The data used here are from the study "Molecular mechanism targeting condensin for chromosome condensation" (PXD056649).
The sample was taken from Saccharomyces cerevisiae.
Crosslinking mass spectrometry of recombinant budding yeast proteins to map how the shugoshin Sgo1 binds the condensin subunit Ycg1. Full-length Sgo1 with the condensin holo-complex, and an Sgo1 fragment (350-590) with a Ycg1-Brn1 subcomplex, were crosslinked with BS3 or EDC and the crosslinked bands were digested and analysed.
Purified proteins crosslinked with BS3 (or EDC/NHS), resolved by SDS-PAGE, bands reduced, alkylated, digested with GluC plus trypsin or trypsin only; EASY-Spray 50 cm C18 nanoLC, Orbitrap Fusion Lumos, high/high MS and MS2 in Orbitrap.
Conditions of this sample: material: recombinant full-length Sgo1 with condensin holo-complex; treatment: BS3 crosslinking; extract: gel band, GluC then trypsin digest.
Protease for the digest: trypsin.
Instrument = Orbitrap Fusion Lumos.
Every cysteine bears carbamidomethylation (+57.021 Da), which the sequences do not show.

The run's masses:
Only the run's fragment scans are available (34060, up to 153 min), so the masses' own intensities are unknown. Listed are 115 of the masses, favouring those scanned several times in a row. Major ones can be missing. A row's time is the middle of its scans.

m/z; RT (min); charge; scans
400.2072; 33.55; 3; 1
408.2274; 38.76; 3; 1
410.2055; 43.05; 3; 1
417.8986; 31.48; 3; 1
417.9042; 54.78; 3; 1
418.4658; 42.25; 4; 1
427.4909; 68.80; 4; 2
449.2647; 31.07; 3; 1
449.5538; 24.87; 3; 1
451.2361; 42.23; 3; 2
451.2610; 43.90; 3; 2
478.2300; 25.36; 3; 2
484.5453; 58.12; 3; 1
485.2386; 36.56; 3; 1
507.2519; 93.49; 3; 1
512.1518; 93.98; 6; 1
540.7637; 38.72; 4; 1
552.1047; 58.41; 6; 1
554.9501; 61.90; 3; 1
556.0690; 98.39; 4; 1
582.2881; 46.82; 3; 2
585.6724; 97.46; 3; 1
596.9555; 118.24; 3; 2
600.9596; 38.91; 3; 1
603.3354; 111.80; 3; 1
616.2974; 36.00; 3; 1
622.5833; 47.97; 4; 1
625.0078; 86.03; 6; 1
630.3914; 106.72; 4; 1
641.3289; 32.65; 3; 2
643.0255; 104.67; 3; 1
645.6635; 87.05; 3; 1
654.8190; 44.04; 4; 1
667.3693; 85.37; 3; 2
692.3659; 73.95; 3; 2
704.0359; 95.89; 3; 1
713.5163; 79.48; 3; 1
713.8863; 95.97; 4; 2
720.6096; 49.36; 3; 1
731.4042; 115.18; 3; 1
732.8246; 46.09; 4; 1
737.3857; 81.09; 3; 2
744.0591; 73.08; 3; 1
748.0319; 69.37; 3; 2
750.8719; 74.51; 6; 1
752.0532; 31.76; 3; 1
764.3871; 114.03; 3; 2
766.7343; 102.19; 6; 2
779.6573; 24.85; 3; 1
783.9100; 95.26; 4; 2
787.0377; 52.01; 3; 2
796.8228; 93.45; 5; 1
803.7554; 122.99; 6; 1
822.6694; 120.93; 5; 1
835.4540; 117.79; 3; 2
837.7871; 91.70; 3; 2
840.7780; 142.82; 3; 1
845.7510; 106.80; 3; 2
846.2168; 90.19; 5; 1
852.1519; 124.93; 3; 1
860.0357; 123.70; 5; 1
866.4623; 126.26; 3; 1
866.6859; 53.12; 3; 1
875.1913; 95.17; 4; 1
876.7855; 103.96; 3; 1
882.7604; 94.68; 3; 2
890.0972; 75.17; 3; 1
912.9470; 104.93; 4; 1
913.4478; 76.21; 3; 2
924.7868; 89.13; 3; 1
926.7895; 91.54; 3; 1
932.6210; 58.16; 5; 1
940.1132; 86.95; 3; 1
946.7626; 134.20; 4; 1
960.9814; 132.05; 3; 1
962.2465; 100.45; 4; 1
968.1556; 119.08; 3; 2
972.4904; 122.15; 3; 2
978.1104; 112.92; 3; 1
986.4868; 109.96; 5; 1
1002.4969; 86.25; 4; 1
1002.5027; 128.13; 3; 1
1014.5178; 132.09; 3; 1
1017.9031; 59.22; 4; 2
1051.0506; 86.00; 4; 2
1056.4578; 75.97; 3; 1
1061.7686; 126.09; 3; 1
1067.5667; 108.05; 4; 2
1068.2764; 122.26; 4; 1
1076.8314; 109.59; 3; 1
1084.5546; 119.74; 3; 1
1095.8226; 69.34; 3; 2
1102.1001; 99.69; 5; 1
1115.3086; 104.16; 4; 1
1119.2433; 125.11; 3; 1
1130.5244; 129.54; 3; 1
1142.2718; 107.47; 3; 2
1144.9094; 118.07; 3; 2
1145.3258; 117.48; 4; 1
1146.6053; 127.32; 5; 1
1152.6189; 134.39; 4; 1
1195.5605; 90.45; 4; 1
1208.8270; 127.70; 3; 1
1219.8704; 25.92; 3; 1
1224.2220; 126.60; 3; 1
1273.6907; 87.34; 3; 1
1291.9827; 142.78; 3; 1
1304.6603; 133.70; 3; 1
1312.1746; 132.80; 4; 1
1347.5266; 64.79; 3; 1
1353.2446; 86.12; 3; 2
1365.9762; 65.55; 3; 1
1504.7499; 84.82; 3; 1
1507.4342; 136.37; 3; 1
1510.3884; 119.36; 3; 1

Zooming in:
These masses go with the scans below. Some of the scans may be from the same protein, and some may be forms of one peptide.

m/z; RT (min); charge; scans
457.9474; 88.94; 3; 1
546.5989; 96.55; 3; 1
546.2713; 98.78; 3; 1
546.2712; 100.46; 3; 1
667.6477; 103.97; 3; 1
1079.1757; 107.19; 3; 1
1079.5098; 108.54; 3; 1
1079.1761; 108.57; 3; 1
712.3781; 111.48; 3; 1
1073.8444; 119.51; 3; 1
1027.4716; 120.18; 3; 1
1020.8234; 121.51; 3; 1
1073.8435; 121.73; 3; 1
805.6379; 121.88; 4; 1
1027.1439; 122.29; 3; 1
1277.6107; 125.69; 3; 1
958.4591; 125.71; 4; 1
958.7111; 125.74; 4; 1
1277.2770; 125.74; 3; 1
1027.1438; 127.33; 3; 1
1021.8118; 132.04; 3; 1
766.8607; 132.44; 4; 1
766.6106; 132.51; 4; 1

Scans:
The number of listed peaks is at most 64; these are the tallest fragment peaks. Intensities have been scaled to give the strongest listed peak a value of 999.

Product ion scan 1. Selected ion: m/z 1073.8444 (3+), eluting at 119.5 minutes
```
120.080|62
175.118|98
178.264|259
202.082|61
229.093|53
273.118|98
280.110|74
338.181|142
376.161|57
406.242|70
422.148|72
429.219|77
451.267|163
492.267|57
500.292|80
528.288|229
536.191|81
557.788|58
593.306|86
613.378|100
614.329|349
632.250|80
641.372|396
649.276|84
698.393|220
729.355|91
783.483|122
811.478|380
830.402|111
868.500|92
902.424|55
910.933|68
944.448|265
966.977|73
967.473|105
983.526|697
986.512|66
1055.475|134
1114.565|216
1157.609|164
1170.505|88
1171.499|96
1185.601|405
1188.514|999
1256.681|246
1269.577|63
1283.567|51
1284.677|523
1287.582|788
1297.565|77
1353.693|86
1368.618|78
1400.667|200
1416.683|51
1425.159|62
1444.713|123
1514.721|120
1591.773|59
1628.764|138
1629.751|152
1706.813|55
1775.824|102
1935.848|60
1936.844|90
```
Peak identities: F immonium = 120.080; y1 = 175.118; internal SN = 202.082; internal NN = 229.093; internal SNA = 273.118; y2 = 338.181; internal FNN = 376.161; b8^2 = 406.242; internal CFN = 422.148; b4 = 429.219; y3 = 451.267; b10^2 = 492.267; a5 = 500.292; b5 = 528.288; internal CFNN = 536.191; b11^2 = 557.788; b12^2 = 593.306; a6 = 613.378; y4 = 614.329; b6 = 641.372; b7 = 698.393; y5 = 729.355; a8 = 783.483; b8 = 811.478; y6 = 830.402; b9 = 868.500; y7 = 944.448; b18^2 = 966.977; b18^2 M+1 = 967.473; b10 = 983.526; y8-H2O = 1055.475; b11 = 1114.565; a12 = 1157.609; y9-H2O = 1170.505; y9-NH3 = 1171.499; b12 = 1185.601; y9 = 1188.514; a13 = 1256.681; y10-H2O = 1269.577; b13 = 1284.677; y10 = 1287.582; y11 = 1400.667; b14 = 1444.713; y12 = 1514.721; b15 = 1591.773; y13 = 1628.764; y14 = 1775.824; y15 = 1935.848; y15 M+1 = 1936.844
Match: RSNAVLGLGDMAVCFNNLVDENTDYLYR (prob. 99%)

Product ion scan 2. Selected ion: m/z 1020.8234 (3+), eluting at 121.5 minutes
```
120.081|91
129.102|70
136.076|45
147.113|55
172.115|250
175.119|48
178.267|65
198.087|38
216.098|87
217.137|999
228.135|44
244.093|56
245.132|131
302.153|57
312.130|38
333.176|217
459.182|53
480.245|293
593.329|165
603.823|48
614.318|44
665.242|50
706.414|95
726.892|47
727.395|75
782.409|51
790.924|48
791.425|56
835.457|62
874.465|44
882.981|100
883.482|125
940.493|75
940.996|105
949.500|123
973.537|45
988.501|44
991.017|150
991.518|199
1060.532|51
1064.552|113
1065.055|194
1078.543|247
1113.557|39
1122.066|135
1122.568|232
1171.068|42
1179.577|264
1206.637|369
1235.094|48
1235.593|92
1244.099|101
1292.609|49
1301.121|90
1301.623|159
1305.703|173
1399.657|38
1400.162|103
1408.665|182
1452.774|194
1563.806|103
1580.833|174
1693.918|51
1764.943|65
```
Peak identities: F immonium = 120.081; y1-H2O = 129.102; y1 = 147.113; internal TN-H2O = 198.087; internal TN = 216.098; a2 = 217.137; internal IGG = 228.135; internal NE = 244.093; b2 = 245.132; b3 = 302.153; y3 = 333.176; y4 = 480.245; y5 = 593.329; y10^2 = 603.823; y6 = 706.414; y12^2 = 726.892; y12^2 M+1 = 727.395; y13-NH3^2 = 782.409; y13^2 = 790.924; y13^2 M+1 = 791.425; y7 = 835.457; y15-NH3^2 = 874.465; y15^2 = 882.981; y15^2 M+1 = 883.482; y16^2 = 940.493; y16^2 M+1 = 940.996; y8 = 949.500; y17^2 = 991.017; y17^2 M+1 = 991.518; y9-H2O = 1060.532; y18^2 = 1064.552; y18^2 M+1 = 1065.055; y9 = 1078.543; y19-NH3^2 = 1113.557; y19^2 = 1122.066; y19^2 M+1 = 1122.568; y20-NH3^2 = 1171.068; y20^2 = 1179.577; y10 = 1206.637; y21-H2O^2 = 1235.094; y21-NH3^2 = 1235.593; y21^2 = 1244.099; y22-NH3^2 = 1292.609; y22^2 = 1301.121; y22^2 M+1 = 1301.623; y11 = 1305.703; y25-H2O^2 = 1399.657; y25-NH3^2 = 1400.162; y25^2 = 1408.665; y12 = 1452.774; y13-NH3 = 1563.806; y13 = 1580.833; y14 = 1693.918; y15 = 1764.943
Match: MIGGTNEDDFTDAIQFVKENELLFGEK (prob. 99%)

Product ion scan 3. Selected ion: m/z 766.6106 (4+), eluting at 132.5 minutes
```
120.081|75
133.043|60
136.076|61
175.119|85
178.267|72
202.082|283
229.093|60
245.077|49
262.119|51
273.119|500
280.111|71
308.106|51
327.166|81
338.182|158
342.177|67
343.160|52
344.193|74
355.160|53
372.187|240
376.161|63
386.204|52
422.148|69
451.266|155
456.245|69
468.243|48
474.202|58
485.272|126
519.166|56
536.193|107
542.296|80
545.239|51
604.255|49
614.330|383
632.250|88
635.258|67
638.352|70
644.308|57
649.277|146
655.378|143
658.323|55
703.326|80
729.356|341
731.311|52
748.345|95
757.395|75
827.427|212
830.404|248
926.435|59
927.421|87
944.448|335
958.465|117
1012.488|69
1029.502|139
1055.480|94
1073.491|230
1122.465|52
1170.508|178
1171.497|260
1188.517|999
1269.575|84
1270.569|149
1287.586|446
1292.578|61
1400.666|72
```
Relative to scan 1, the neutral mass is about 156.10 Da lighter. Recurring here: that scan's y3, y4, y5, y6, y7, y9, y10 and y11. Moved by the same mass: scan 1's b4 to 273.119 (b3 here), b5 to 372.187 (b4 here), b6 to 485.272 (b5 here), b7 to 542.296 (b6 here), b8 to 655.378 (b7 here).
Peak identities: F immonium = 120.081; C(cam) immonium = 133.043; Y immonium = 136.076; y1 = 175.119; b2 = 202.082; internal NN = 229.093; internal DE = 245.077; internal FN = 262.119; b3 = 273.119; internal CF-CO = 280.111; internal CF = 308.106; y2 = 338.182; internal NNL = 342.177; internal GLGD = 343.160; a4 = 344.193; b4-NH3 = 355.160; b4 = 372.187; internal FNN = 376.161; internal CFN = 422.148; y3 = 451.266; b5-NH3 = 468.243; b5 = 485.272; internal CFNN = 536.193; b6 = 542.296; y4 = 614.330; b7-NH3 = 638.352; b7 = 655.378; y5 = 729.356; b9 = 827.427; y6 = 830.404; y7-H2O = 926.435; y7-NH3 = 927.421; y7 = 944.448; b10 = 958.465; b11 = 1029.502; y8-H2O = 1055.480; y8 = 1073.491; y9-H2O = 1170.508; y9-NH3 = 1171.497; y9 = 1188.517; y10-H2O = 1269.575; y10 = 1287.586; y11 = 1400.666
Match: SNAVLGLGDMAVCFNNLVDENTDYLYR (prob. 99%)

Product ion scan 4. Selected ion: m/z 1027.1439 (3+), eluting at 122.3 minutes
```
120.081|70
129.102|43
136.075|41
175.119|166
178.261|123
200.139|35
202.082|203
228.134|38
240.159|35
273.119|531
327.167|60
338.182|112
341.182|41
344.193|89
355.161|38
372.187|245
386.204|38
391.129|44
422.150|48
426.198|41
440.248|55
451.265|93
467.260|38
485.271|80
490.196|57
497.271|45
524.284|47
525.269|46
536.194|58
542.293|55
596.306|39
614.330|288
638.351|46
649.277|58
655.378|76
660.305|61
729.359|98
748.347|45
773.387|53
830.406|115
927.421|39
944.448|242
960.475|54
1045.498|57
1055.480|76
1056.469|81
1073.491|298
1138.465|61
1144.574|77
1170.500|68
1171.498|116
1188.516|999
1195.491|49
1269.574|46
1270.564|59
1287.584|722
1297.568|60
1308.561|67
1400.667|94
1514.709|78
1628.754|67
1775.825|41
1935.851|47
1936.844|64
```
Relative to scan 3, the neutral mass is about 16.00 Da heavier. Shared peaks include scan 3's y4, y5, y6, y7, y8, y9, y10 and y11. Shifted by that mass: scan 3's b11 to 1045.498.
Peak identities: F immonium = 120.081; Y immonium = 136.075; y1 = 175.119; internal NL-CO = 200.139; b2 = 202.082; internal NL = 228.134; b3 = 273.119; y2 = 338.182; a4 = 344.193; b4-NH3 = 355.161; b4 = 372.187; internal GDM[+15.9949]A = 391.129; internal CFN = 422.150; y3 = 451.265; b5-H2O = 467.260; b5 = 485.271; b6-H2O = 524.284; b6-NH3 = 525.269; internal CFNN = 536.194; b6 = 542.293; y4 = 614.330; b7-NH3 = 638.351; b7 = 655.378; y5 = 729.359; y6 = 830.406; y7-NH3 = 927.421; y7 = 944.448; b11 = 1045.498; y8-H2O = 1055.480; y8-NH3 = 1056.469; y8 = 1073.491; b12 = 1144.574; y9-H2O = 1170.500; y9-NH3 = 1171.498; y9 = 1188.516; y21^2 = 1269.574; y10-NH3 = 1270.564; y10 = 1287.584; y11 = 1400.667; y12 = 1514.709; y13 = 1628.754; y14 = 1775.825; y15 = 1935.851; y15 M+1 = 1936.844
Match: SNAVLGLGDM[+15.9949]AVCFNNLVDENTDYLYR (prob. 99%)

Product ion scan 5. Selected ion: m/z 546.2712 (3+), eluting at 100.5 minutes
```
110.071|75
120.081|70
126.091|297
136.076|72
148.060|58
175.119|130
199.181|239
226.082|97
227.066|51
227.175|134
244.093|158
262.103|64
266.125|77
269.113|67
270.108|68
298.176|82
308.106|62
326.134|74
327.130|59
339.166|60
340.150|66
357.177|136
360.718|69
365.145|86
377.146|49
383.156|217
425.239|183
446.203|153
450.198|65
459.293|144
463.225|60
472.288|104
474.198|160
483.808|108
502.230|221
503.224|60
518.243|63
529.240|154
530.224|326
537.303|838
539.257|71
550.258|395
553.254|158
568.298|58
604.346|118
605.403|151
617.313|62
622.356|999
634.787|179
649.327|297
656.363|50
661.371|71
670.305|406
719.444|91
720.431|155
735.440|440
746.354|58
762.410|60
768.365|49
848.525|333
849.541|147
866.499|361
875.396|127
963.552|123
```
Peak identities: F immonium = 120.081; y1 = 175.119; b2 = 308.106; y4-NH3 = 446.203; y4 = 463.225; b4 = 518.243; y5 = 550.258; b5 = 617.313; y6 = 649.327; b6 = 746.354; y7 = 762.410; b7 = 875.396
Match: FCPIVEEIVSNSSR (prob. 99%)

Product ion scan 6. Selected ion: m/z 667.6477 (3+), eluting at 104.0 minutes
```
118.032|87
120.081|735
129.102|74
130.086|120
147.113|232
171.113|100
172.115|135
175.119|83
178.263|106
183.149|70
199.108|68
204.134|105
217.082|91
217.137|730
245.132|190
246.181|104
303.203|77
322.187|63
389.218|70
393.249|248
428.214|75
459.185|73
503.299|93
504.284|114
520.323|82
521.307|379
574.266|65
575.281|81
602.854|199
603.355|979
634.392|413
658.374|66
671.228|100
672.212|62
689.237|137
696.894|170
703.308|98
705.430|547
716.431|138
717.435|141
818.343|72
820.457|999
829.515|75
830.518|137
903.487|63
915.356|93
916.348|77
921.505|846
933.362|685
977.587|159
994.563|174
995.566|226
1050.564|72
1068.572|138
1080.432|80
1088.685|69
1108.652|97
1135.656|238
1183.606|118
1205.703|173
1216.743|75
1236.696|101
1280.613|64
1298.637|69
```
Compared with scan 2, the neutral mass is about 1059.53 Da lighter. Recurring here: that scan's b2 and y1. Shifted by that mass: that scan's y11 to 246.181 (y2 here), y12 to 393.249 (y3 here), y13 to 521.307 (y4 here), y14 to 634.392 (y5 here), y15 to 705.430 (y6 here).
Peak identities: F immonium = 120.081; y1-H2O = 129.102; y1-NH3 = 130.086; y1 = 147.113; internal IG = 171.113; internal TD = 217.082; a2 = 217.137; b2 = 245.132; y2 = 246.181; internal IQF = 389.218; y3 = 393.249; internal DAIQ = 428.214; y4-H2O = 503.299; y4-NH3 = 504.284; y4 = 521.307; b6 = 574.266; y5 = 634.392; b7 = 703.308; y6 = 705.430; b8 = 818.343; y7 = 820.457; y8-H2O = 903.487; b9-H2O = 915.356; y8 = 921.505; b9 = 933.362; y9-H2O = 1050.564; y9 = 1068.572; b10 = 1080.432; y10 = 1183.606; y11-H2O = 1280.613; y11 = 1298.637
Match: MIGGTNEDDFTDAIQFVK (prob. 99%)

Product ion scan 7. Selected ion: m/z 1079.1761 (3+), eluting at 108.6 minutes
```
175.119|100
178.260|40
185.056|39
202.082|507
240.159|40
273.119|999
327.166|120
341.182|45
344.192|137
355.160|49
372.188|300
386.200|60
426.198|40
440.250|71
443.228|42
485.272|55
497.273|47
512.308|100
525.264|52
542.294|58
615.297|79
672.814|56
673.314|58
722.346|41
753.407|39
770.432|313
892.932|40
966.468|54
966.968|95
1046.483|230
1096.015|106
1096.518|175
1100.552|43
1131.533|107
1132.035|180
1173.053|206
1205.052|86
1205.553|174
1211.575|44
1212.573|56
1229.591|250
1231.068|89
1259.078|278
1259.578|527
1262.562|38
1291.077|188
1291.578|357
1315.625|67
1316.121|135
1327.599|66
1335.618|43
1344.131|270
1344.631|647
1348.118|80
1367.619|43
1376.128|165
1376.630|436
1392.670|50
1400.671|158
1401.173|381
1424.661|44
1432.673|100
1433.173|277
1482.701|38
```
Relative to scan 4, this peptide measures about 156.10 Da heavier. Shared peaks include scan 4's b2, b3, b4, b5, b6 and y1. Moved by the same mass: that scan's y4 to 770.432 (y5 here), y7 to 1100.552 (y8 here), y8 to 1229.591 (y9 here).
Peak identities: y1 = 175.119; b2-NH3 = 185.056; b2 = 202.082; b3 = 273.119; a4 = 344.192; b4-NH3 = 355.160; b4 = 372.188; y6^2 = 443.228; b5 = 485.272; b6-NH3 = 525.264; b6 = 542.294; y9^2 = 615.297; y10^2 = 672.814; y10^2 M+1 = 673.314; y11^2 = 722.346; y5-NH3 = 753.407; y5 = 770.432; y14^2 = 892.932; y15^2 = 966.468; y15^2 M+1 = 966.968; y16^2 = 1046.483; y17^2 = 1096.015; y17^2 M+1 = 1096.518; y8 = 1100.552; y18^2 = 1131.533; y18^2 M+1 = 1132.035; y19-CH4SO^2 = 1173.053; y19^2 = 1205.052; y19^2 M+1 = 1205.553; y9-H2O = 1211.575; y9-NH3 = 1212.573; y9 = 1229.591; y21-CH4SO^2 = 1259.078; y21-CH4SO^2 M+1 = 1259.578; y20^2 = 1262.562; y21^2 = 1291.077; y21^2 M+1 = 1291.578; y10-NH3 = 1327.599; y23-CH4SO^2 = 1344.131; y23-CH4SO^2 M+1 = 1344.631; y23-NH3^2 = 1367.619; y23^2 = 1376.128; y23^2 M+1 = 1376.630; y24-CH4SO^2 = 1400.671; y24-CH4SO^2 M+1 = 1401.173; y24^2 = 1432.673; y24^2 M+1 = 1433.173
Match: SNAVLGLGDM[+15.9949]AVCFNNLVDENTDYLYRR (prob. 99%)

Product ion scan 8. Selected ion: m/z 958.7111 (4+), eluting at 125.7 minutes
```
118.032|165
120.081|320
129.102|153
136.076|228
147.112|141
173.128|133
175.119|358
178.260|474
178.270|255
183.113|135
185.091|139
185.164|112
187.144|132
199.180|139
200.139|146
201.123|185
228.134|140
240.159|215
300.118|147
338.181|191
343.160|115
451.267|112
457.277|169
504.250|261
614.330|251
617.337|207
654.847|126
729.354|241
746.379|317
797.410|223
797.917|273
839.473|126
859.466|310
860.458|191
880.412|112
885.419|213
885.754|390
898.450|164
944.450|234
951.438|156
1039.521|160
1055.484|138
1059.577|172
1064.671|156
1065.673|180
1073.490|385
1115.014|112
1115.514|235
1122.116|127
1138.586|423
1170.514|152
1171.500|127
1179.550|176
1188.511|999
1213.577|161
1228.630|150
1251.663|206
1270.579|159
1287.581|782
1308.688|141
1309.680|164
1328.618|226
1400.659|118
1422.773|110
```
Peak identities: F immonium = 120.081; Y immonium = 136.076; y1 = 175.119; b2 = 185.091; internal NL-CO = 200.139; internal NL = 228.134; b3 = 300.118; y2 = 338.181; internal GLGD = 343.160; y3 = 451.267; y4 = 614.330; b12-H2O^2 = 617.337; b13^2 = 654.847; y5 = 729.354; b16^2 = 797.410; b16^2 M+1 = 797.917; b18^2 = 898.450; y7 = 944.450; b9-NH3 = 951.438; b10 = 1039.521; y8-H2O = 1055.484; y8 = 1073.490; b11 = 1138.586; y9-H2O = 1170.514; y9-NH3 = 1171.500; y9 = 1188.511; b12 = 1251.663; y10 = 1287.581; b13 = 1308.688; y11 = 1400.659
Match: SPDPTIRSNAVLGLGDMAVCFNNLVDENTDYLYR at M+2 (prob. 98%)

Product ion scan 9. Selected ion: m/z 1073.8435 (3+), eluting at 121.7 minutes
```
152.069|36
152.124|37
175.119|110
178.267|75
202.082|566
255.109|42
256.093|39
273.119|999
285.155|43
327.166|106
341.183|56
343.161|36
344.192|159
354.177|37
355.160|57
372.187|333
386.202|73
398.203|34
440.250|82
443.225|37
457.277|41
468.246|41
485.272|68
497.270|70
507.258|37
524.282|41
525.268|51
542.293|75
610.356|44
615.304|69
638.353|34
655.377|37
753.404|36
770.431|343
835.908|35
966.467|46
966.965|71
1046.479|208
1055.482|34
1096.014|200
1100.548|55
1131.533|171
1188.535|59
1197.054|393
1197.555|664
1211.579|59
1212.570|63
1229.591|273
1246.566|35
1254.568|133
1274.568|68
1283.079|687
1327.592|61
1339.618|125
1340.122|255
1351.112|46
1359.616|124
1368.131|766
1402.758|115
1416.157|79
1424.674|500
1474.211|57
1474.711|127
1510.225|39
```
Against scan 7, this peptide measures about 16.00 Da lighter. Shared peaks include that scan's y5, y8, y9, y9^2, y15^2, y16^2, y17^2 and y18^2. Shifted by that mass, divided by the ion's charge: that scan's y19^2 to 1197.054, y20^2 to 1254.568, y21^2 to 1283.079, y23^2 to 1368.131, y24^2 to 1424.674.
Peak identities: y1 = 175.119; b2 = 202.082; b3-H2O = 255.109; b3-NH3 = 256.093; b3 = 273.119; internal NAV = 285.155; internal GLGD = 343.161; a4 = 344.192; b4-H2O = 354.177; b4-NH3 = 355.160; b4 = 372.187; a5 = 457.277; b5-NH3 = 468.246; b5 = 485.272; b6-H2O = 524.282; b6-NH3 = 525.268; b6 = 542.293; y9^2 = 615.304; b7-NH3 = 638.353; b7 = 655.377; y5-NH3 = 753.404; y5 = 770.431; y13^2 = 835.908; y15^2 = 966.467; y15^2 M+1 = 966.965; y16^2 = 1046.479; y17^2 = 1096.014; y8 = 1100.548; y18^2 = 1131.533; y19-NH3^2 = 1188.535; y19^2 = 1197.054; y19^2 M+1 = 1197.555; y9-H2O = 1211.579; y9-NH3 = 1212.570; y9 = 1229.591; y20^2 = 1254.568; y21-NH3^2 = 1274.568; y21^2 = 1283.079; y10-NH3 = 1327.592; y22^2 = 1339.618; y22^2 M+1 = 1340.122; y23-NH3^2 = 1359.616; y23^2 = 1368.131; y24-NH3^2 = 1416.157; y24^2 = 1424.674; y25^2 = 1474.211; y25^2 M+1 = 1474.711
Match: SNAVLGLGDMAVCFNNLVDENTDYLYRR (prob. 99%)

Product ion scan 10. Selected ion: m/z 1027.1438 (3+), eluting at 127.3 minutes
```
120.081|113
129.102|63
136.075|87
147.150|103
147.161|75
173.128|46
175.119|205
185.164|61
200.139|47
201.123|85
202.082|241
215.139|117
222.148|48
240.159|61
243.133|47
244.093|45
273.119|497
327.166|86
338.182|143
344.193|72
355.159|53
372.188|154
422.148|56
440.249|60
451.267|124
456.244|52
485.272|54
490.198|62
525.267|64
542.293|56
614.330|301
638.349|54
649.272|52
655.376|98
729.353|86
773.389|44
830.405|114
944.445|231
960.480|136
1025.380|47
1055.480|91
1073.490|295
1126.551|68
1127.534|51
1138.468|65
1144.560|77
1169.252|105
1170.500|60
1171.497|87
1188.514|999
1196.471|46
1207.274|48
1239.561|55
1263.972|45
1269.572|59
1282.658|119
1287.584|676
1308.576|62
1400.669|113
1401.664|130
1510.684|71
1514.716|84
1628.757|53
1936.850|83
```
Same precursor as scan 4, but 5 min later. The peaks in common include that scan's y7, y8, y9, y10, y11, y12, y13 and y21^2.
Peak identities: F immonium = 120.081; Y immonium = 136.075; y1 = 175.119; b2 = 202.082; internal EN = 244.093; b3 = 273.119; y2 = 338.182; a4 = 344.193; b4-NH3 = 355.159; b4 = 372.188; internal CFN = 422.148; y3 = 451.267; b5 = 485.272; b6-NH3 = 525.267; b6 = 542.293; y4 = 614.330; b7-NH3 = 638.349; b7 = 655.376; y5 = 729.353; y6 = 830.405; y7 = 944.445; y8-H2O = 1055.480; y8 = 1073.490; b12-H2O = 1126.551; b12-NH3 = 1127.534; b12 = 1144.560; y9-H2O = 1170.500; y9-NH3 = 1171.497; y9 = 1188.514; y21^2 = 1269.572; y10 = 1287.584; y11 = 1400.669; y11 M+1 = 1401.664; y12 = 1514.716; y13 = 1628.757
Match: SNAVLGLGDM[+15.9949]AVCFNNLVDENTDYLYR (prob. 99%)

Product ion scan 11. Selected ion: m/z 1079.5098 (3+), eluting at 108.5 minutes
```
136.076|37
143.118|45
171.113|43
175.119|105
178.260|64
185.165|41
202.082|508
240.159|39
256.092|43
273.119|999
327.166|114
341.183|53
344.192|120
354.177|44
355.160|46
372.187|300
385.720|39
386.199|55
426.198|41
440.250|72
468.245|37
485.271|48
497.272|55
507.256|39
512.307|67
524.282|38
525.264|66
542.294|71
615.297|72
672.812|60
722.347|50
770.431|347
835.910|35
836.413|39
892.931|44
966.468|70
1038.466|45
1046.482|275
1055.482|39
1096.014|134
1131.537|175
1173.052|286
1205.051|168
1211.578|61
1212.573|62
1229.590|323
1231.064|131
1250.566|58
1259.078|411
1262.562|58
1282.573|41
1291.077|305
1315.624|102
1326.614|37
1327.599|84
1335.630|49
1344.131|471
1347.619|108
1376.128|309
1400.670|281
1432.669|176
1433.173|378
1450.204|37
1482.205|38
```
Peak identities: Y immonium = 136.076; internal AV-CO = 143.118; internal AV = 171.113; y1 = 175.119; b2 = 202.082; b3-NH3 = 256.092; b3 = 273.119; a4 = 344.192; b4-H2O = 354.177; b4-NH3 = 355.160; b4 = 372.187; y5^2 = 385.720; b5-NH3 = 468.245; b5 = 485.271; b6-H2O = 524.282; b6-NH3 = 525.264; b6 = 542.294; y9^2 = 615.297; y10^2 = 672.812; y11^2 = 722.347; y5 = 770.431; y13^2 = 835.910; y13^2 M+1 = 836.413; y14^2 = 892.931; y15^2 = 966.468; y16^2 = 1046.482; y17^2 = 1096.014; y18^2 = 1131.537; y19-CH4SO^2 = 1173.052; y19^2 = 1205.051; y9-H2O = 1211.578; y9-NH3 = 1212.573; y9 = 1229.590; y21-CH4SO^2 = 1259.078; y20^2 = 1262.562; y21-NH3^2 = 1282.573; y21^2 = 1291.077; y22-CH4SO^2 = 1315.624; y10-H2O = 1326.614; y10-NH3 = 1327.599; y23-CH4SO^2 = 1344.131; y22^2 = 1347.619; y23^2 = 1376.128; y24-CH4SO^2 = 1400.670; y24^2 = 1432.669; y24^2 M+1 = 1433.173; y25-CH4SO^2 = 1450.204; y25^2 = 1482.205
Match: SNAVLGLGDM[+15.9949]AVCFNNLVDENTDYLYRR at M+1 (prob. 99%)

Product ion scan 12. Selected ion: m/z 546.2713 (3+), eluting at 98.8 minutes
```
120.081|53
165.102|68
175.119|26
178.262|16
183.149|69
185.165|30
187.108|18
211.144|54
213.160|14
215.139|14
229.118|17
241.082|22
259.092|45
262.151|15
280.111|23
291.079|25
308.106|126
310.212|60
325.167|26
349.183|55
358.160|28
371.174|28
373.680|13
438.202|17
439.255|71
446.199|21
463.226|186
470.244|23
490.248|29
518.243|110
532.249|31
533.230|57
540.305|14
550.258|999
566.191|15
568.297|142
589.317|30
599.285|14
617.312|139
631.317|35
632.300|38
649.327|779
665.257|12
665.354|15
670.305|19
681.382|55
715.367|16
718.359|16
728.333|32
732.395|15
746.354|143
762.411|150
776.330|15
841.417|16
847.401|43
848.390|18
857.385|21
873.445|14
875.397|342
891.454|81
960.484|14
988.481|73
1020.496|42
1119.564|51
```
The same precursor as scan 5, but 2 min earlier. The peaks in common include that scan's b5, b6, b7, y1, y4, y5, y6 and y7.
Peak identities: F immonium = 120.081; y1 = 175.119; internal PI-CO = 183.149; internal IV-CO = 185.165; internal VS = 187.108; internal PI = 211.144; internal IV = 213.160; internal VE = 229.118; internal EE-H2O = 241.082; internal EE = 259.092; y2 = 262.151; a2 = 280.111; b2 = 308.106; internal PIV = 310.212; y6^2 = 325.167; y3 = 349.183; internal VEE = 358.160; internal CPI = 371.174; internal PIVE = 439.255; y4-NH3 = 446.199; y4 = 463.226; internal CPIV = 470.244; a4 = 490.248; b4 = 518.243; y5-H2O = 532.249; y5-NH3 = 533.230; y5 = 550.258; internal PIVEE = 568.297; a5 = 589.317; b5 = 617.312; y6-H2O = 631.317; y6-NH3 = 632.300; y6 = 649.327; y12^2 = 665.354; internal PIVEEI = 681.382; a6 = 718.359; b6 = 746.354; y7 = 762.411; a7 = 847.401; b7-H2O = 857.385; y8-H2O = 873.445; b7 = 875.397; y8 = 891.454; a8 = 960.484; b8 = 988.481; y9 = 1020.496; y10 = 1119.564
Match: FCPIVEEIVSNSSR (prob. 99%)

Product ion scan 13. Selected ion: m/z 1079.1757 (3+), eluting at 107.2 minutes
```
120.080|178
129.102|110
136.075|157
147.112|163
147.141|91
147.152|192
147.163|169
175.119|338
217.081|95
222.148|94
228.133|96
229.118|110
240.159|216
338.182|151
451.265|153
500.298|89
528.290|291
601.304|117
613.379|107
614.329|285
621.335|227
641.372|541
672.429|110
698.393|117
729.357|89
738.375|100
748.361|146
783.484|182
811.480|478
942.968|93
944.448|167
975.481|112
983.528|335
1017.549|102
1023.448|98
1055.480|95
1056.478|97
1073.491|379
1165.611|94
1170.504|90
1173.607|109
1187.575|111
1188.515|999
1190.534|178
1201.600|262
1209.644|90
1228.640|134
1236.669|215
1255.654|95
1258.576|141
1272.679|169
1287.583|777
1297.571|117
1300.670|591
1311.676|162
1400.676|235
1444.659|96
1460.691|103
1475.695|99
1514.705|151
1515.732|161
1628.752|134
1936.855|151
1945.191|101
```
Against scan 1, this peptide measures about 15.99 Da heavier. Shared peaks include scan 1's y4, y5, y7, y9, y10, y11, y12 and y13. Moved by the same mass, divided by the ion's charge: that scan's b12 to 1201.600, b12^2 to 601.304, b13 to 1300.670, b14 to 1460.691.
Peak identities: F immonium = 120.080; Y immonium = 136.075; y1 = 175.119; internal TD = 217.081; internal NL = 228.133; y2 = 338.182; y3 = 451.265; a5 = 500.298; b5 = 528.290; b12^2 = 601.304; a6 = 613.379; y4 = 614.329; b6 = 641.372; b7 = 698.393; y5 = 729.357; a8 = 783.484; b8 = 811.480; y7 = 944.448; b10 = 983.528; y8-H2O = 1055.480; y8-H2O M+1 = 1056.478; y8 = 1073.491; y9-H2O = 1170.504; a12 = 1173.607; y9 = 1188.515; b12 = 1201.600; b13-CH4SO = 1236.669; a13 = 1272.679; y10 = 1287.583; b13 = 1300.670; y11 = 1400.676; b14 = 1460.691; y12 = 1514.705; y13 = 1628.752
Match: RSNAVLGLGDM[+15.9949]AVCFNNLVDENTDYLYR (prob. 99%)

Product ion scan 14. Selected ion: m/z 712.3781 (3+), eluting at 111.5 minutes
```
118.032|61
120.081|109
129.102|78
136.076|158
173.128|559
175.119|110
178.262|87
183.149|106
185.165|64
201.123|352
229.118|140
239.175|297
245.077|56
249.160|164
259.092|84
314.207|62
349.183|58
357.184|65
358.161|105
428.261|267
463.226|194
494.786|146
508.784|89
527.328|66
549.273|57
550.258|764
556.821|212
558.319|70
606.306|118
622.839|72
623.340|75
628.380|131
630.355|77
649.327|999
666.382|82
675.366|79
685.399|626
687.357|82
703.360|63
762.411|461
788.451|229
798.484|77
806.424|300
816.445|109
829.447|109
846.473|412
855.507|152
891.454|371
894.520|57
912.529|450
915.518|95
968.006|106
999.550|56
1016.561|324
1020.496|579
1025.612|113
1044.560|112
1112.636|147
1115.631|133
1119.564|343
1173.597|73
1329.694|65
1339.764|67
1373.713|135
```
Compared with scan 12, the neutral mass is about 498.32 Da heavier. Shared peaks include that scan's y3, y4, y5, y6, y7, y8, y9 and y10. Shifted by that mass: scan 12's b2 to 806.424 (b7 here), b4 to 1016.561 (b9 here), b5 to 1115.631 (b10 here), b7 to 1373.713 (b12 here).
Peak identities: F immonium = 120.081; a2 = 173.128; y1 = 175.119; b2 = 201.123; internal VE = 229.118; internal EE = 259.092; b3 = 314.207; y3 = 349.183; internal VEE = 358.161; y4 = 463.226; b9^2 = 508.784; y5 = 550.258; b10^2 = 558.319; b11^2 = 622.839; b11^2 M+1 = 623.340; b6-H2O = 628.380; y6 = 649.327; b12^2 = 687.357; y7 = 762.411; b7 = 806.424; y8 = 891.454; y17^2 = 968.006; b9 = 1016.561; y9 = 1020.496; b10 = 1115.631; y10 = 1119.564; y12 = 1329.694; b12 = 1373.713
Match: SILGKFCPIVEEIVSNSSR (prob. 99%)

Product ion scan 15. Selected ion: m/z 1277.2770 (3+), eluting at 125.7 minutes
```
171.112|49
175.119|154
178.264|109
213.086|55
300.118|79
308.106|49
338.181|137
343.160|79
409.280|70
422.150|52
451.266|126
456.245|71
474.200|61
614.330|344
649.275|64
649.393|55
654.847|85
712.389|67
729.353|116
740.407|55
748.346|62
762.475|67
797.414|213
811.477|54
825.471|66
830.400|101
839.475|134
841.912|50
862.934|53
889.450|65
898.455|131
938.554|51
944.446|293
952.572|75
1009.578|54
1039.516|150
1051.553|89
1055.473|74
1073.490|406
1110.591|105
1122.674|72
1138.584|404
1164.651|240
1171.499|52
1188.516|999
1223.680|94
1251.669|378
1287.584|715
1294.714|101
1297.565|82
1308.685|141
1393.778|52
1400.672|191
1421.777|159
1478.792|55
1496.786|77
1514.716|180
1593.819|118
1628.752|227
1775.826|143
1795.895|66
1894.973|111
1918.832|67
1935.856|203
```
Compared with scan 1, the neutral mass is about 610.30 Da heavier. Shared peaks include that scan's y7, y9, y10, y11, y12, y13, y14 and y15. Shifted by that mass: scan 1's b4 to 1039.516 (b10 here), b5 to 1138.584 (b11 here), b6 to 1251.669 (b12 here), b7 to 1308.685 (b13 here), b8 to 1421.777 (b14 here).
Peak identities: internal AV = 171.112; y1 = 175.119; internal PD = 213.086; b3 = 300.118; internal CF = 308.106; y2 = 338.181; internal GLGD = 343.160; internal CFN = 422.150; y3 = 451.266; y4 = 614.330; b13^2 = 654.847; y5 = 729.353; b16^2 = 797.414; y6 = 830.400; b17^2 = 862.934; b18-H2O^2 = 889.450; b18^2 = 898.455; y7 = 944.446; b10 = 1039.516; y8-H2O = 1055.473; y8 = 1073.490; a11 = 1110.591; b11 = 1138.584; y9-NH3 = 1171.499; y9 = 1188.516; a12 = 1223.680; b12 = 1251.669; y10 = 1287.584; b13 = 1308.685; a14 = 1393.778; y11 = 1400.672; b14 = 1421.777; b15 = 1478.792; y12 = 1514.716; b16 = 1593.819; y13 = 1628.752; y14 = 1775.826; b18 = 1795.895; b19 = 1894.973; y15-NH3 = 1918.832; y15 = 1935.856
Match: SPDPTIRSNAVLGLGDMAVCFNNLVDENTDYLYR (prob. 99%)

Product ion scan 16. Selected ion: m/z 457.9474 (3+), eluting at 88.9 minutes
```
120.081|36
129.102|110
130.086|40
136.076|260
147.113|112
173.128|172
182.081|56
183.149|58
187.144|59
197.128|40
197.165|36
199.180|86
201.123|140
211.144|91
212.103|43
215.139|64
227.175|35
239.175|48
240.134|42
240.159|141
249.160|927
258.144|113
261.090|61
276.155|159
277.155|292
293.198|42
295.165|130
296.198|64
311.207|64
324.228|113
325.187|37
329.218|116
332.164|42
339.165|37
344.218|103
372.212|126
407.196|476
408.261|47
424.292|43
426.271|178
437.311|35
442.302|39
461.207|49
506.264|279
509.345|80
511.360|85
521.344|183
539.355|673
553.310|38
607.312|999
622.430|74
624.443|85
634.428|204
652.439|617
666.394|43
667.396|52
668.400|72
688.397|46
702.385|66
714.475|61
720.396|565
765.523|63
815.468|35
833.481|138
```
Peak identities: y1-H2O = 129.102; y1-NH3 = 130.086; y1 = 147.113; internal SL-CO = 173.128; internal LP-CO = 183.149; internal IT-CO = 187.144; internal IT-H2O = 197.128; internal LL-CO = 199.180; internal SL = 201.123; internal LP = 211.144; internal IT = 215.139; internal LL = 227.175; y2-H2O = 258.144; internal ME = 261.090; y2 = 276.155; b3-H2O = 311.207; internal LPL = 324.228; b3 = 329.218; internal TVM = 332.164; y3 = 407.196; b4-H2O = 408.261; b4 = 426.271; internal LPLL = 437.311; internal TVME = 461.207; y4 = 506.264; a5 = 511.360; b5-H2O = 521.344; b5 = 539.355; y5 = 607.312; a6 = 624.443; b6-H2O = 634.428; b6 = 652.439; y6-H2O = 702.385; y6 = 720.396; b7 = 765.523; y7-H2O = 815.468; y7 = 833.481
Match: KSLPLLITVMEK (prob. 99%)

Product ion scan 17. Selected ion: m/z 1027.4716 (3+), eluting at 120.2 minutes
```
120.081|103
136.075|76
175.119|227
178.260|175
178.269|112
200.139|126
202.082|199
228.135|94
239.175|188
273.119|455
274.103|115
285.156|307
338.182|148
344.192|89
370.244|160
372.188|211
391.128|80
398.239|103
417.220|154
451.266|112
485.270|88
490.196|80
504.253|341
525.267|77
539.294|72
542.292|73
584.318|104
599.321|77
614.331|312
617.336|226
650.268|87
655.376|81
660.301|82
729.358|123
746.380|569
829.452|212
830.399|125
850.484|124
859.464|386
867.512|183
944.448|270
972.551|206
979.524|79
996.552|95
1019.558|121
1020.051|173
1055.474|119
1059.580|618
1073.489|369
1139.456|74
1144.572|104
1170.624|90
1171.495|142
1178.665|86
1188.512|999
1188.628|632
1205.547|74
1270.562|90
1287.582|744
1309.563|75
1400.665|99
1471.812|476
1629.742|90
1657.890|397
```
Relative to scan 4, this peptide measures about 0.98 Da heavier. Shared peaks include scan 4's y4, y5, y6, y7, y8, y9, y10 and y11. Shifted by that mass: scan 4's y13 to 1629.742.
Peak identities: F immonium = 120.081; Y immonium = 136.075; y1 = 175.119; internal NL-CO = 200.139; b2 = 202.082; internal NL = 228.135; b3 = 273.119; internal NAV = 285.156; y2 = 338.182; a4 = 344.192; b4 = 372.188; internal GDM[+15.9949]A = 391.128; internal NAVL = 398.239; y3 = 451.266; b5 = 485.270; b6-NH3 = 525.267; b6 = 542.292; y4 = 614.331; b7 = 655.376; y5 = 729.358; y6 = 830.399; y7 = 944.448; y8-H2O = 1055.474; y8 = 1073.489; b12 = 1144.572; y9-NH3 = 1171.495; y9 = 1188.512; y10-NH3 = 1270.562; y10 = 1287.582; y11 = 1400.665; y13 = 1629.742
Match: SNAVLGLGDM[+15.9949]AVCFN[+0.9840]NLVDENTDYLYR (prob. 50%); or SNAVLGLGDM[+15.9949]AVCFNN[+0.9840]LVDENTDYLYR (prob. 45%)
These differ only in where the modification sits.

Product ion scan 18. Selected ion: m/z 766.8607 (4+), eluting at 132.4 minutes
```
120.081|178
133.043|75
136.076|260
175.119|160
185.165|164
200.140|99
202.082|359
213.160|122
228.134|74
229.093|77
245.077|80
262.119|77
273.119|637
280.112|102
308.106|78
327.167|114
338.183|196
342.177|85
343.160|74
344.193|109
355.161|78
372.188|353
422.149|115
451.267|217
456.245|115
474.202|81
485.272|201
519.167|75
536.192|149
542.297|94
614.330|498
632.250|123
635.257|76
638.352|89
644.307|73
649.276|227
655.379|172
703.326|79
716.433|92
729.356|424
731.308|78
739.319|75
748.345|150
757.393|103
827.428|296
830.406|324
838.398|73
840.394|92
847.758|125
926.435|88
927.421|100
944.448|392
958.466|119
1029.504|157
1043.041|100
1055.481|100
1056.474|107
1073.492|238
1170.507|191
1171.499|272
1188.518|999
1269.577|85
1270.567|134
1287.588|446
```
Peak identities: F immonium = 120.081; C(cam) immonium = 133.043; Y immonium = 136.076; y1 = 175.119; internal VL-CO = 185.165; internal NL-CO = 200.140; b2 = 202.082; internal VL = 213.160; internal NL = 228.134; internal NN = 229.093; internal DE = 245.077; internal FN = 262.119; b3 = 273.119; internal CF-CO = 280.112; internal CF = 308.106; y2 = 338.183; internal NNL = 342.177; internal GLGD = 343.160; a4 = 344.193; b4-NH3 = 355.161; b4 = 372.188; internal CFN = 422.149; y3 = 451.267; b5 = 485.272; internal CFNN = 536.192; b6 = 542.297; y4 = 614.330; b7-NH3 = 638.352; b7 = 655.379; y5 = 729.356; b9 = 827.428; y6 = 830.406; y7-H2O = 926.435; y7-NH3 = 927.421; y7 = 944.448; b10 = 958.466; b11 = 1029.504; y8-H2O = 1055.481; y8-NH3 = 1056.474; y8 = 1073.492; y9-H2O = 1170.507; y9-NH3 = 1171.499; y9 = 1188.518; y10-H2O = 1269.577; y10 = 1287.588
Match: SNAVLGLGDMAVCFNNLVDENTDYLYR at M+1 (prob. 98%)

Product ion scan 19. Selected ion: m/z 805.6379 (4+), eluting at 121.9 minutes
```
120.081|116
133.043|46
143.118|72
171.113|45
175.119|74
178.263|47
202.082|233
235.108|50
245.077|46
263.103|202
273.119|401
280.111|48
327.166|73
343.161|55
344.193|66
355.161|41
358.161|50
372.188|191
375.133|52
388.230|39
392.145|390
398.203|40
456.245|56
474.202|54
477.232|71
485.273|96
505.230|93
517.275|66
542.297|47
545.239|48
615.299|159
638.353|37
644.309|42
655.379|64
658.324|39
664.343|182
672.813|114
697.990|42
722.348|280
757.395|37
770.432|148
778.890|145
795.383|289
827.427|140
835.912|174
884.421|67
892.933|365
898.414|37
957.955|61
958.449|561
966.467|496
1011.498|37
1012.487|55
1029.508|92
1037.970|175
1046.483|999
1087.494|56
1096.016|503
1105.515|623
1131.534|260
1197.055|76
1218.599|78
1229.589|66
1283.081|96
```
The same neutral mass as scan 9, at another charge and at about the same time. Recurring here: scan 9's y9^2, y13^2, y15^2, y16^2, y17^2, y18^2, y19^2 and y21^2.
Peak identities: F immonium = 120.081; C(cam) immonium = 133.043; internal AV-CO = 143.118; internal AV = 171.113; y1 = 175.119; b2 = 202.082; internal DE = 245.077; b3 = 273.119; internal GLGD = 343.161; a4 = 344.193; b4-NH3 = 355.161; b4 = 372.188; internal GDMA = 375.133; b5 = 485.273; b6 = 542.297; y9^2 = 615.299; b7-NH3 = 638.353; b7 = 655.379; y10^2 = 672.813; y16^3 = 697.990; y11^2 = 722.348; y5 = 770.432; y12^2 = 778.890; b9 = 827.427; y13^2 = 835.912; y14-NH3^2 = 884.421; y14^2 = 892.933; y15-NH3^2 = 957.955; y15^2 = 966.467; b11-H2O = 1011.498; b11 = 1029.508; y16-NH3^2 = 1037.970; y16^2 = 1046.483; y17-NH3^2 = 1087.494; y17^2 = 1096.016; y18^2 = 1131.534; y19^2 = 1197.055; y9 = 1229.589; y21^2 = 1283.081
Match: SNAVLGLGDMAVCFNNLVDENTDYLYRR (prob. 99%)

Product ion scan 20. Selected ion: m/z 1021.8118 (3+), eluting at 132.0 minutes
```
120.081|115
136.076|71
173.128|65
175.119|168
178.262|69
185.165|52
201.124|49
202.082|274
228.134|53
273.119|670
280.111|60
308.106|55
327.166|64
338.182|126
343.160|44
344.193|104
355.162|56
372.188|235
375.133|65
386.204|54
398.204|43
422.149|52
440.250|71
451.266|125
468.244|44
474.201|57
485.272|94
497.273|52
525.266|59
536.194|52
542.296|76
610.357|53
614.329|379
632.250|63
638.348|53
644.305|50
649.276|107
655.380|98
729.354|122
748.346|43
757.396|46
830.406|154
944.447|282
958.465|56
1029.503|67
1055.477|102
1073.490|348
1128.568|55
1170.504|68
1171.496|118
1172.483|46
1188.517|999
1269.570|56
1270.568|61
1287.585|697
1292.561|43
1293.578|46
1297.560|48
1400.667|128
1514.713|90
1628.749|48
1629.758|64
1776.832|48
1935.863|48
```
The same neutral mass as scan 3, at another charge and at about the same time. Shared peaks include scan 3's y4, y5, y6, y7, y8, y9, y10 and y11.
Peak identities: F immonium = 120.081; Y immonium = 136.076; y1 = 175.119; b2 = 202.082; internal NL = 228.134; b3 = 273.119; internal CF-CO = 280.111; internal CF = 308.106; y2 = 338.182; internal GLGD = 343.160; a4 = 344.193; b4-NH3 = 355.162; b4 = 372.188; internal GDMA = 375.133; internal CFN = 422.149; y3 = 451.266; b5-NH3 = 468.244; b5 = 485.272; b6-NH3 = 525.266; internal CFNN = 536.194; b6 = 542.296; y4 = 614.329; b7-NH3 = 638.348; b7 = 655.380; y5 = 729.354; y6 = 830.406; y7 = 944.447; b10 = 958.465; b11 = 1029.503; y8-H2O = 1055.477; y8 = 1073.490; b12 = 1128.568; y9-H2O = 1170.504; y9-NH3 = 1171.496; y9 = 1188.517; y10-H2O = 1269.570; y10-H2O M+1 = 1270.568; y10 = 1287.585; y11 = 1400.667; y12 = 1514.713; y13 = 1628.749; y13 M+1 = 1629.758; b17 = 1776.832; y15 = 1935.863
Match: SNAVLGLGDMAVCFNNLVDENTDYLYR (prob. 99%)

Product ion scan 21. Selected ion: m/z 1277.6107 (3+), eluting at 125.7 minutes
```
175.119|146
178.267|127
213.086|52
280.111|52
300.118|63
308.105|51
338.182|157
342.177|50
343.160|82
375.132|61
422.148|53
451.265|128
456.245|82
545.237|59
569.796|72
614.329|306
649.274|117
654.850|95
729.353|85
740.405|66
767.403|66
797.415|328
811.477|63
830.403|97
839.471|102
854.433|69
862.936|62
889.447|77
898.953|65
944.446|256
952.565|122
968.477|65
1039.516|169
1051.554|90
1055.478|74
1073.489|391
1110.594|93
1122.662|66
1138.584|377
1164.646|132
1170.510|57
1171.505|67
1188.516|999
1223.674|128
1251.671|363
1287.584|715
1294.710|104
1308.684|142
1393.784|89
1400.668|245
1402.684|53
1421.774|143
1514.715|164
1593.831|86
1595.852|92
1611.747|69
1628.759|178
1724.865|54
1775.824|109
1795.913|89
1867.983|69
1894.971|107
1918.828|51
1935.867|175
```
Peak identities: y1 = 175.119; internal PD = 213.086; internal CF-CO = 280.111; b3 = 300.118; internal CF = 308.105; y2 = 338.182; internal NNL = 342.177; internal GLGD = 343.160; internal GDMA = 375.132; internal CFN = 422.148; y3 = 451.265; b11^2 = 569.796; y4 = 614.329; b13^2 = 654.850; y5 = 729.353; b7 = 767.403; b16^2 = 797.415; y6 = 830.403; b8 = 854.433; b17^2 = 862.936; b18-H2O^2 = 889.447; y7 = 944.446; b9 = 968.477; b10 = 1039.516; y8-H2O = 1055.478; y8 = 1073.489; a11 = 1110.594; b11 = 1138.584; y9-H2O = 1170.510; y9-H2O M+1 = 1171.505; y9 = 1188.516; a12 = 1223.674; b12 = 1251.671; y10 = 1287.584; b13 = 1308.684; a14 = 1393.784; y11 = 1400.668; b14 = 1421.774; y12 = 1514.715; b16 = 1593.831; y13 = 1628.759; b17 = 1724.865; y14 = 1775.824; b18 = 1795.913; b19 = 1894.971; y15-NH3 = 1918.828; y15 = 1935.867
Match: SPDPTIRSNAVLGLGDMAVCFNNLVDENTDYLYR at M+1 (prob. 99%)

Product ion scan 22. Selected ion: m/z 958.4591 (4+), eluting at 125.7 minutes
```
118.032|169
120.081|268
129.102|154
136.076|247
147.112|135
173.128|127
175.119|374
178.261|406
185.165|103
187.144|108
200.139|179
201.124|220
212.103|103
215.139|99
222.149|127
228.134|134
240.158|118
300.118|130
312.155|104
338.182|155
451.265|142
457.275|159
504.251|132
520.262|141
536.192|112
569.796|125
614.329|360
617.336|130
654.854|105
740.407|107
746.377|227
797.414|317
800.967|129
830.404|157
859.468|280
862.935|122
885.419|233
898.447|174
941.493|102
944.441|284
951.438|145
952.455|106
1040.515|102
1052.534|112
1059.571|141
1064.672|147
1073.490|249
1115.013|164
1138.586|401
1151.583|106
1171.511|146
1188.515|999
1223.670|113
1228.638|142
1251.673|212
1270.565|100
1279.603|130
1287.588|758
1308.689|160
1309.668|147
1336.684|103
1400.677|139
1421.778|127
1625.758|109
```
Peak identities: F immonium = 120.081; Y immonium = 136.076; y1 = 175.119; internal TI-CO = 187.144; internal NL-CO = 200.139; internal TI = 215.139; internal NL = 228.134; b3 = 300.118; y2 = 338.182; y3 = 451.265; b10^2 = 520.262; internal CFNN = 536.192; b11^2 = 569.796; y4 = 614.329; b12-H2O^2 = 617.336; b13^2 = 654.854; b16^2 = 797.414; y6 = 830.404; b17^2 = 862.935; b18^2 = 898.447; y7 = 944.441; y8 = 1073.490; b11 = 1138.586; y9 = 1188.515; a12 = 1223.670; b12 = 1251.673; y10-NH3 = 1270.565; y10 = 1287.588; b13 = 1308.689; y11 = 1400.677; b14 = 1421.778
Match: SPDPTIRSNAVLGLGDMAVCFNNLVDENTDYLYR at M+1 (prob. 95%)

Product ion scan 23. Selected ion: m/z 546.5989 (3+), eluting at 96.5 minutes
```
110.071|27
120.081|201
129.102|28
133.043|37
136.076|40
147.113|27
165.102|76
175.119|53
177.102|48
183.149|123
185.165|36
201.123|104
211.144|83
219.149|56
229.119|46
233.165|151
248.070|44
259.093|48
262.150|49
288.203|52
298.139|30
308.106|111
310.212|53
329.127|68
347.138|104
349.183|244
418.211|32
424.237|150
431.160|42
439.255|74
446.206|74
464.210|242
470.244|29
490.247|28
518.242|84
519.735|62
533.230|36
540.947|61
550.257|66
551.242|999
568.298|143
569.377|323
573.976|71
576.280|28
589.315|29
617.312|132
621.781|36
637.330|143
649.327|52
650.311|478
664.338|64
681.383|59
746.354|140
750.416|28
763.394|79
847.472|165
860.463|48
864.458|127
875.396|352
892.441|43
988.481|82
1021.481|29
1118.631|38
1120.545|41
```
Compared with scan 12, the neutral mass is about 0.98 Da heavier. The peaks in common include that scan's b4, b5, b6, b7, b8, y1, y2 and y3. Shifted by that mass: that scan's y4 to 464.210, y5 to 551.242, y6 to 650.311, y7 to 763.394, y8 to 892.441.
Peak identities: F immonium = 120.081; C(cam) immonium = 133.043; y1 = 175.119; internal PI-CO = 183.149; internal VE-CO = 201.123; internal PI = 211.144; internal VE = 229.119; internal EE = 259.093; y2 = 262.150; b2 = 308.106; internal PIV = 310.212; y3 = 349.183; internal PIVE = 439.255; y4 = 464.210; internal CPIV = 470.244; a4 = 490.247; b4 = 518.242; y5-H2O = 533.230; y5 = 551.242; internal PIVEE = 568.298; a5 = 589.315; b5 = 617.312; y6 = 650.311; internal PIVEEI = 681.383; b6 = 746.354; y7 = 763.394; b7 = 875.396; y8 = 892.441; b8 = 988.481; y9 = 1021.481; y10 = 1120.545
Match: FCPIVEEIVSN[+0.9840]SSR (prob. 99%)

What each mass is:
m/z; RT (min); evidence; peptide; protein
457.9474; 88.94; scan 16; KSLPLLITVMEK; YCS4
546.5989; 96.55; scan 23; FCPIVEEIVSN[+0.9840]SSR; YCS4
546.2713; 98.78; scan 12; FCPIVEEIVSNSSR; YCS4
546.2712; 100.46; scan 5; FCPIVEEIVSNSSR; YCS4
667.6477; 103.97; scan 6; MIGGTNEDDFTDAIQFVK; YCS4
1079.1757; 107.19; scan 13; RSNAVLGLGDM[+15.9949]AVCFNNLVDENTDYLYR; YCS4
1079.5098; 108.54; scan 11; SNAVLGLGDM[+15.9949]AVCFNNLVDENTDYLYRR at M+1; YCS4
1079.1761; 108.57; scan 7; SNAVLGLGDM[+15.9949]AVCFNNLVDENTDYLYRR; YCS4
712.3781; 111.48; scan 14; SILGKFCPIVEEIVSNSSR; YCS4
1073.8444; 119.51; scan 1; RSNAVLGLGDMAVCFNNLVDENTDYLYR; YCS4
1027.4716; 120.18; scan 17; SNAVLGLGDM[+15.9949]AVCFN[+0.9840]NLVDENTDYLYR (site uncertain); YCS4
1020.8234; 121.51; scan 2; MIGGTNEDDFTDAIQFVKENELLFGEK; YCS4
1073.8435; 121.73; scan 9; SNAVLGLGDMAVCFNNLVDENTDYLYRR; YCS4
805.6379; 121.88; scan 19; SNAVLGLGDMAVCFNNLVDENTDYLYRR; YCS4
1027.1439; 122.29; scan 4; SNAVLGLGDM[+15.9949]AVCFNNLVDENTDYLYR; YCS4
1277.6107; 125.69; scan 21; SPDPTIRSNAVLGLGDMAVCFNNLVDENTDYLYR at M+1; YCS4
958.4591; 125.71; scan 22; SPDPTIRSNAVLGLGDMAVCFNNLVDENTDYLYR at M+1; YCS4
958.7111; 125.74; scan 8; SPDPTIRSNAVLGLGDMAVCFNNLVDENTDYLYR at M+2; YCS4
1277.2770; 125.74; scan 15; SPDPTIRSNAVLGLGDMAVCFNNLVDENTDYLYR; YCS4
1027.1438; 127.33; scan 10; SNAVLGLGDM[+15.9949]AVCFNNLVDENTDYLYR; YCS4
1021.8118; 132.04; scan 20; SNAVLGLGDMAVCFNNLVDENTDYLYR; YCS4
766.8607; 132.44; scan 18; SNAVLGLGDMAVCFNNLVDENTDYLYR at M+1; YCS4
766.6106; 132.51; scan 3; SNAVLGLGDMAVCFNNLVDENTDYLYR; YCS4

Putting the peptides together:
- Scans 1, 2, 3, 4, 5, 6, 7, 8, 9, 10, 11, 12, 13, 14, 15, 16, 17, 18, 19, 20, 21, 22 and 23: 9 peptides of Condensin complex subunit 1 (YCS4, Q06156). These scans cover residues 904-949 and 976-1022 of its 1176 residues.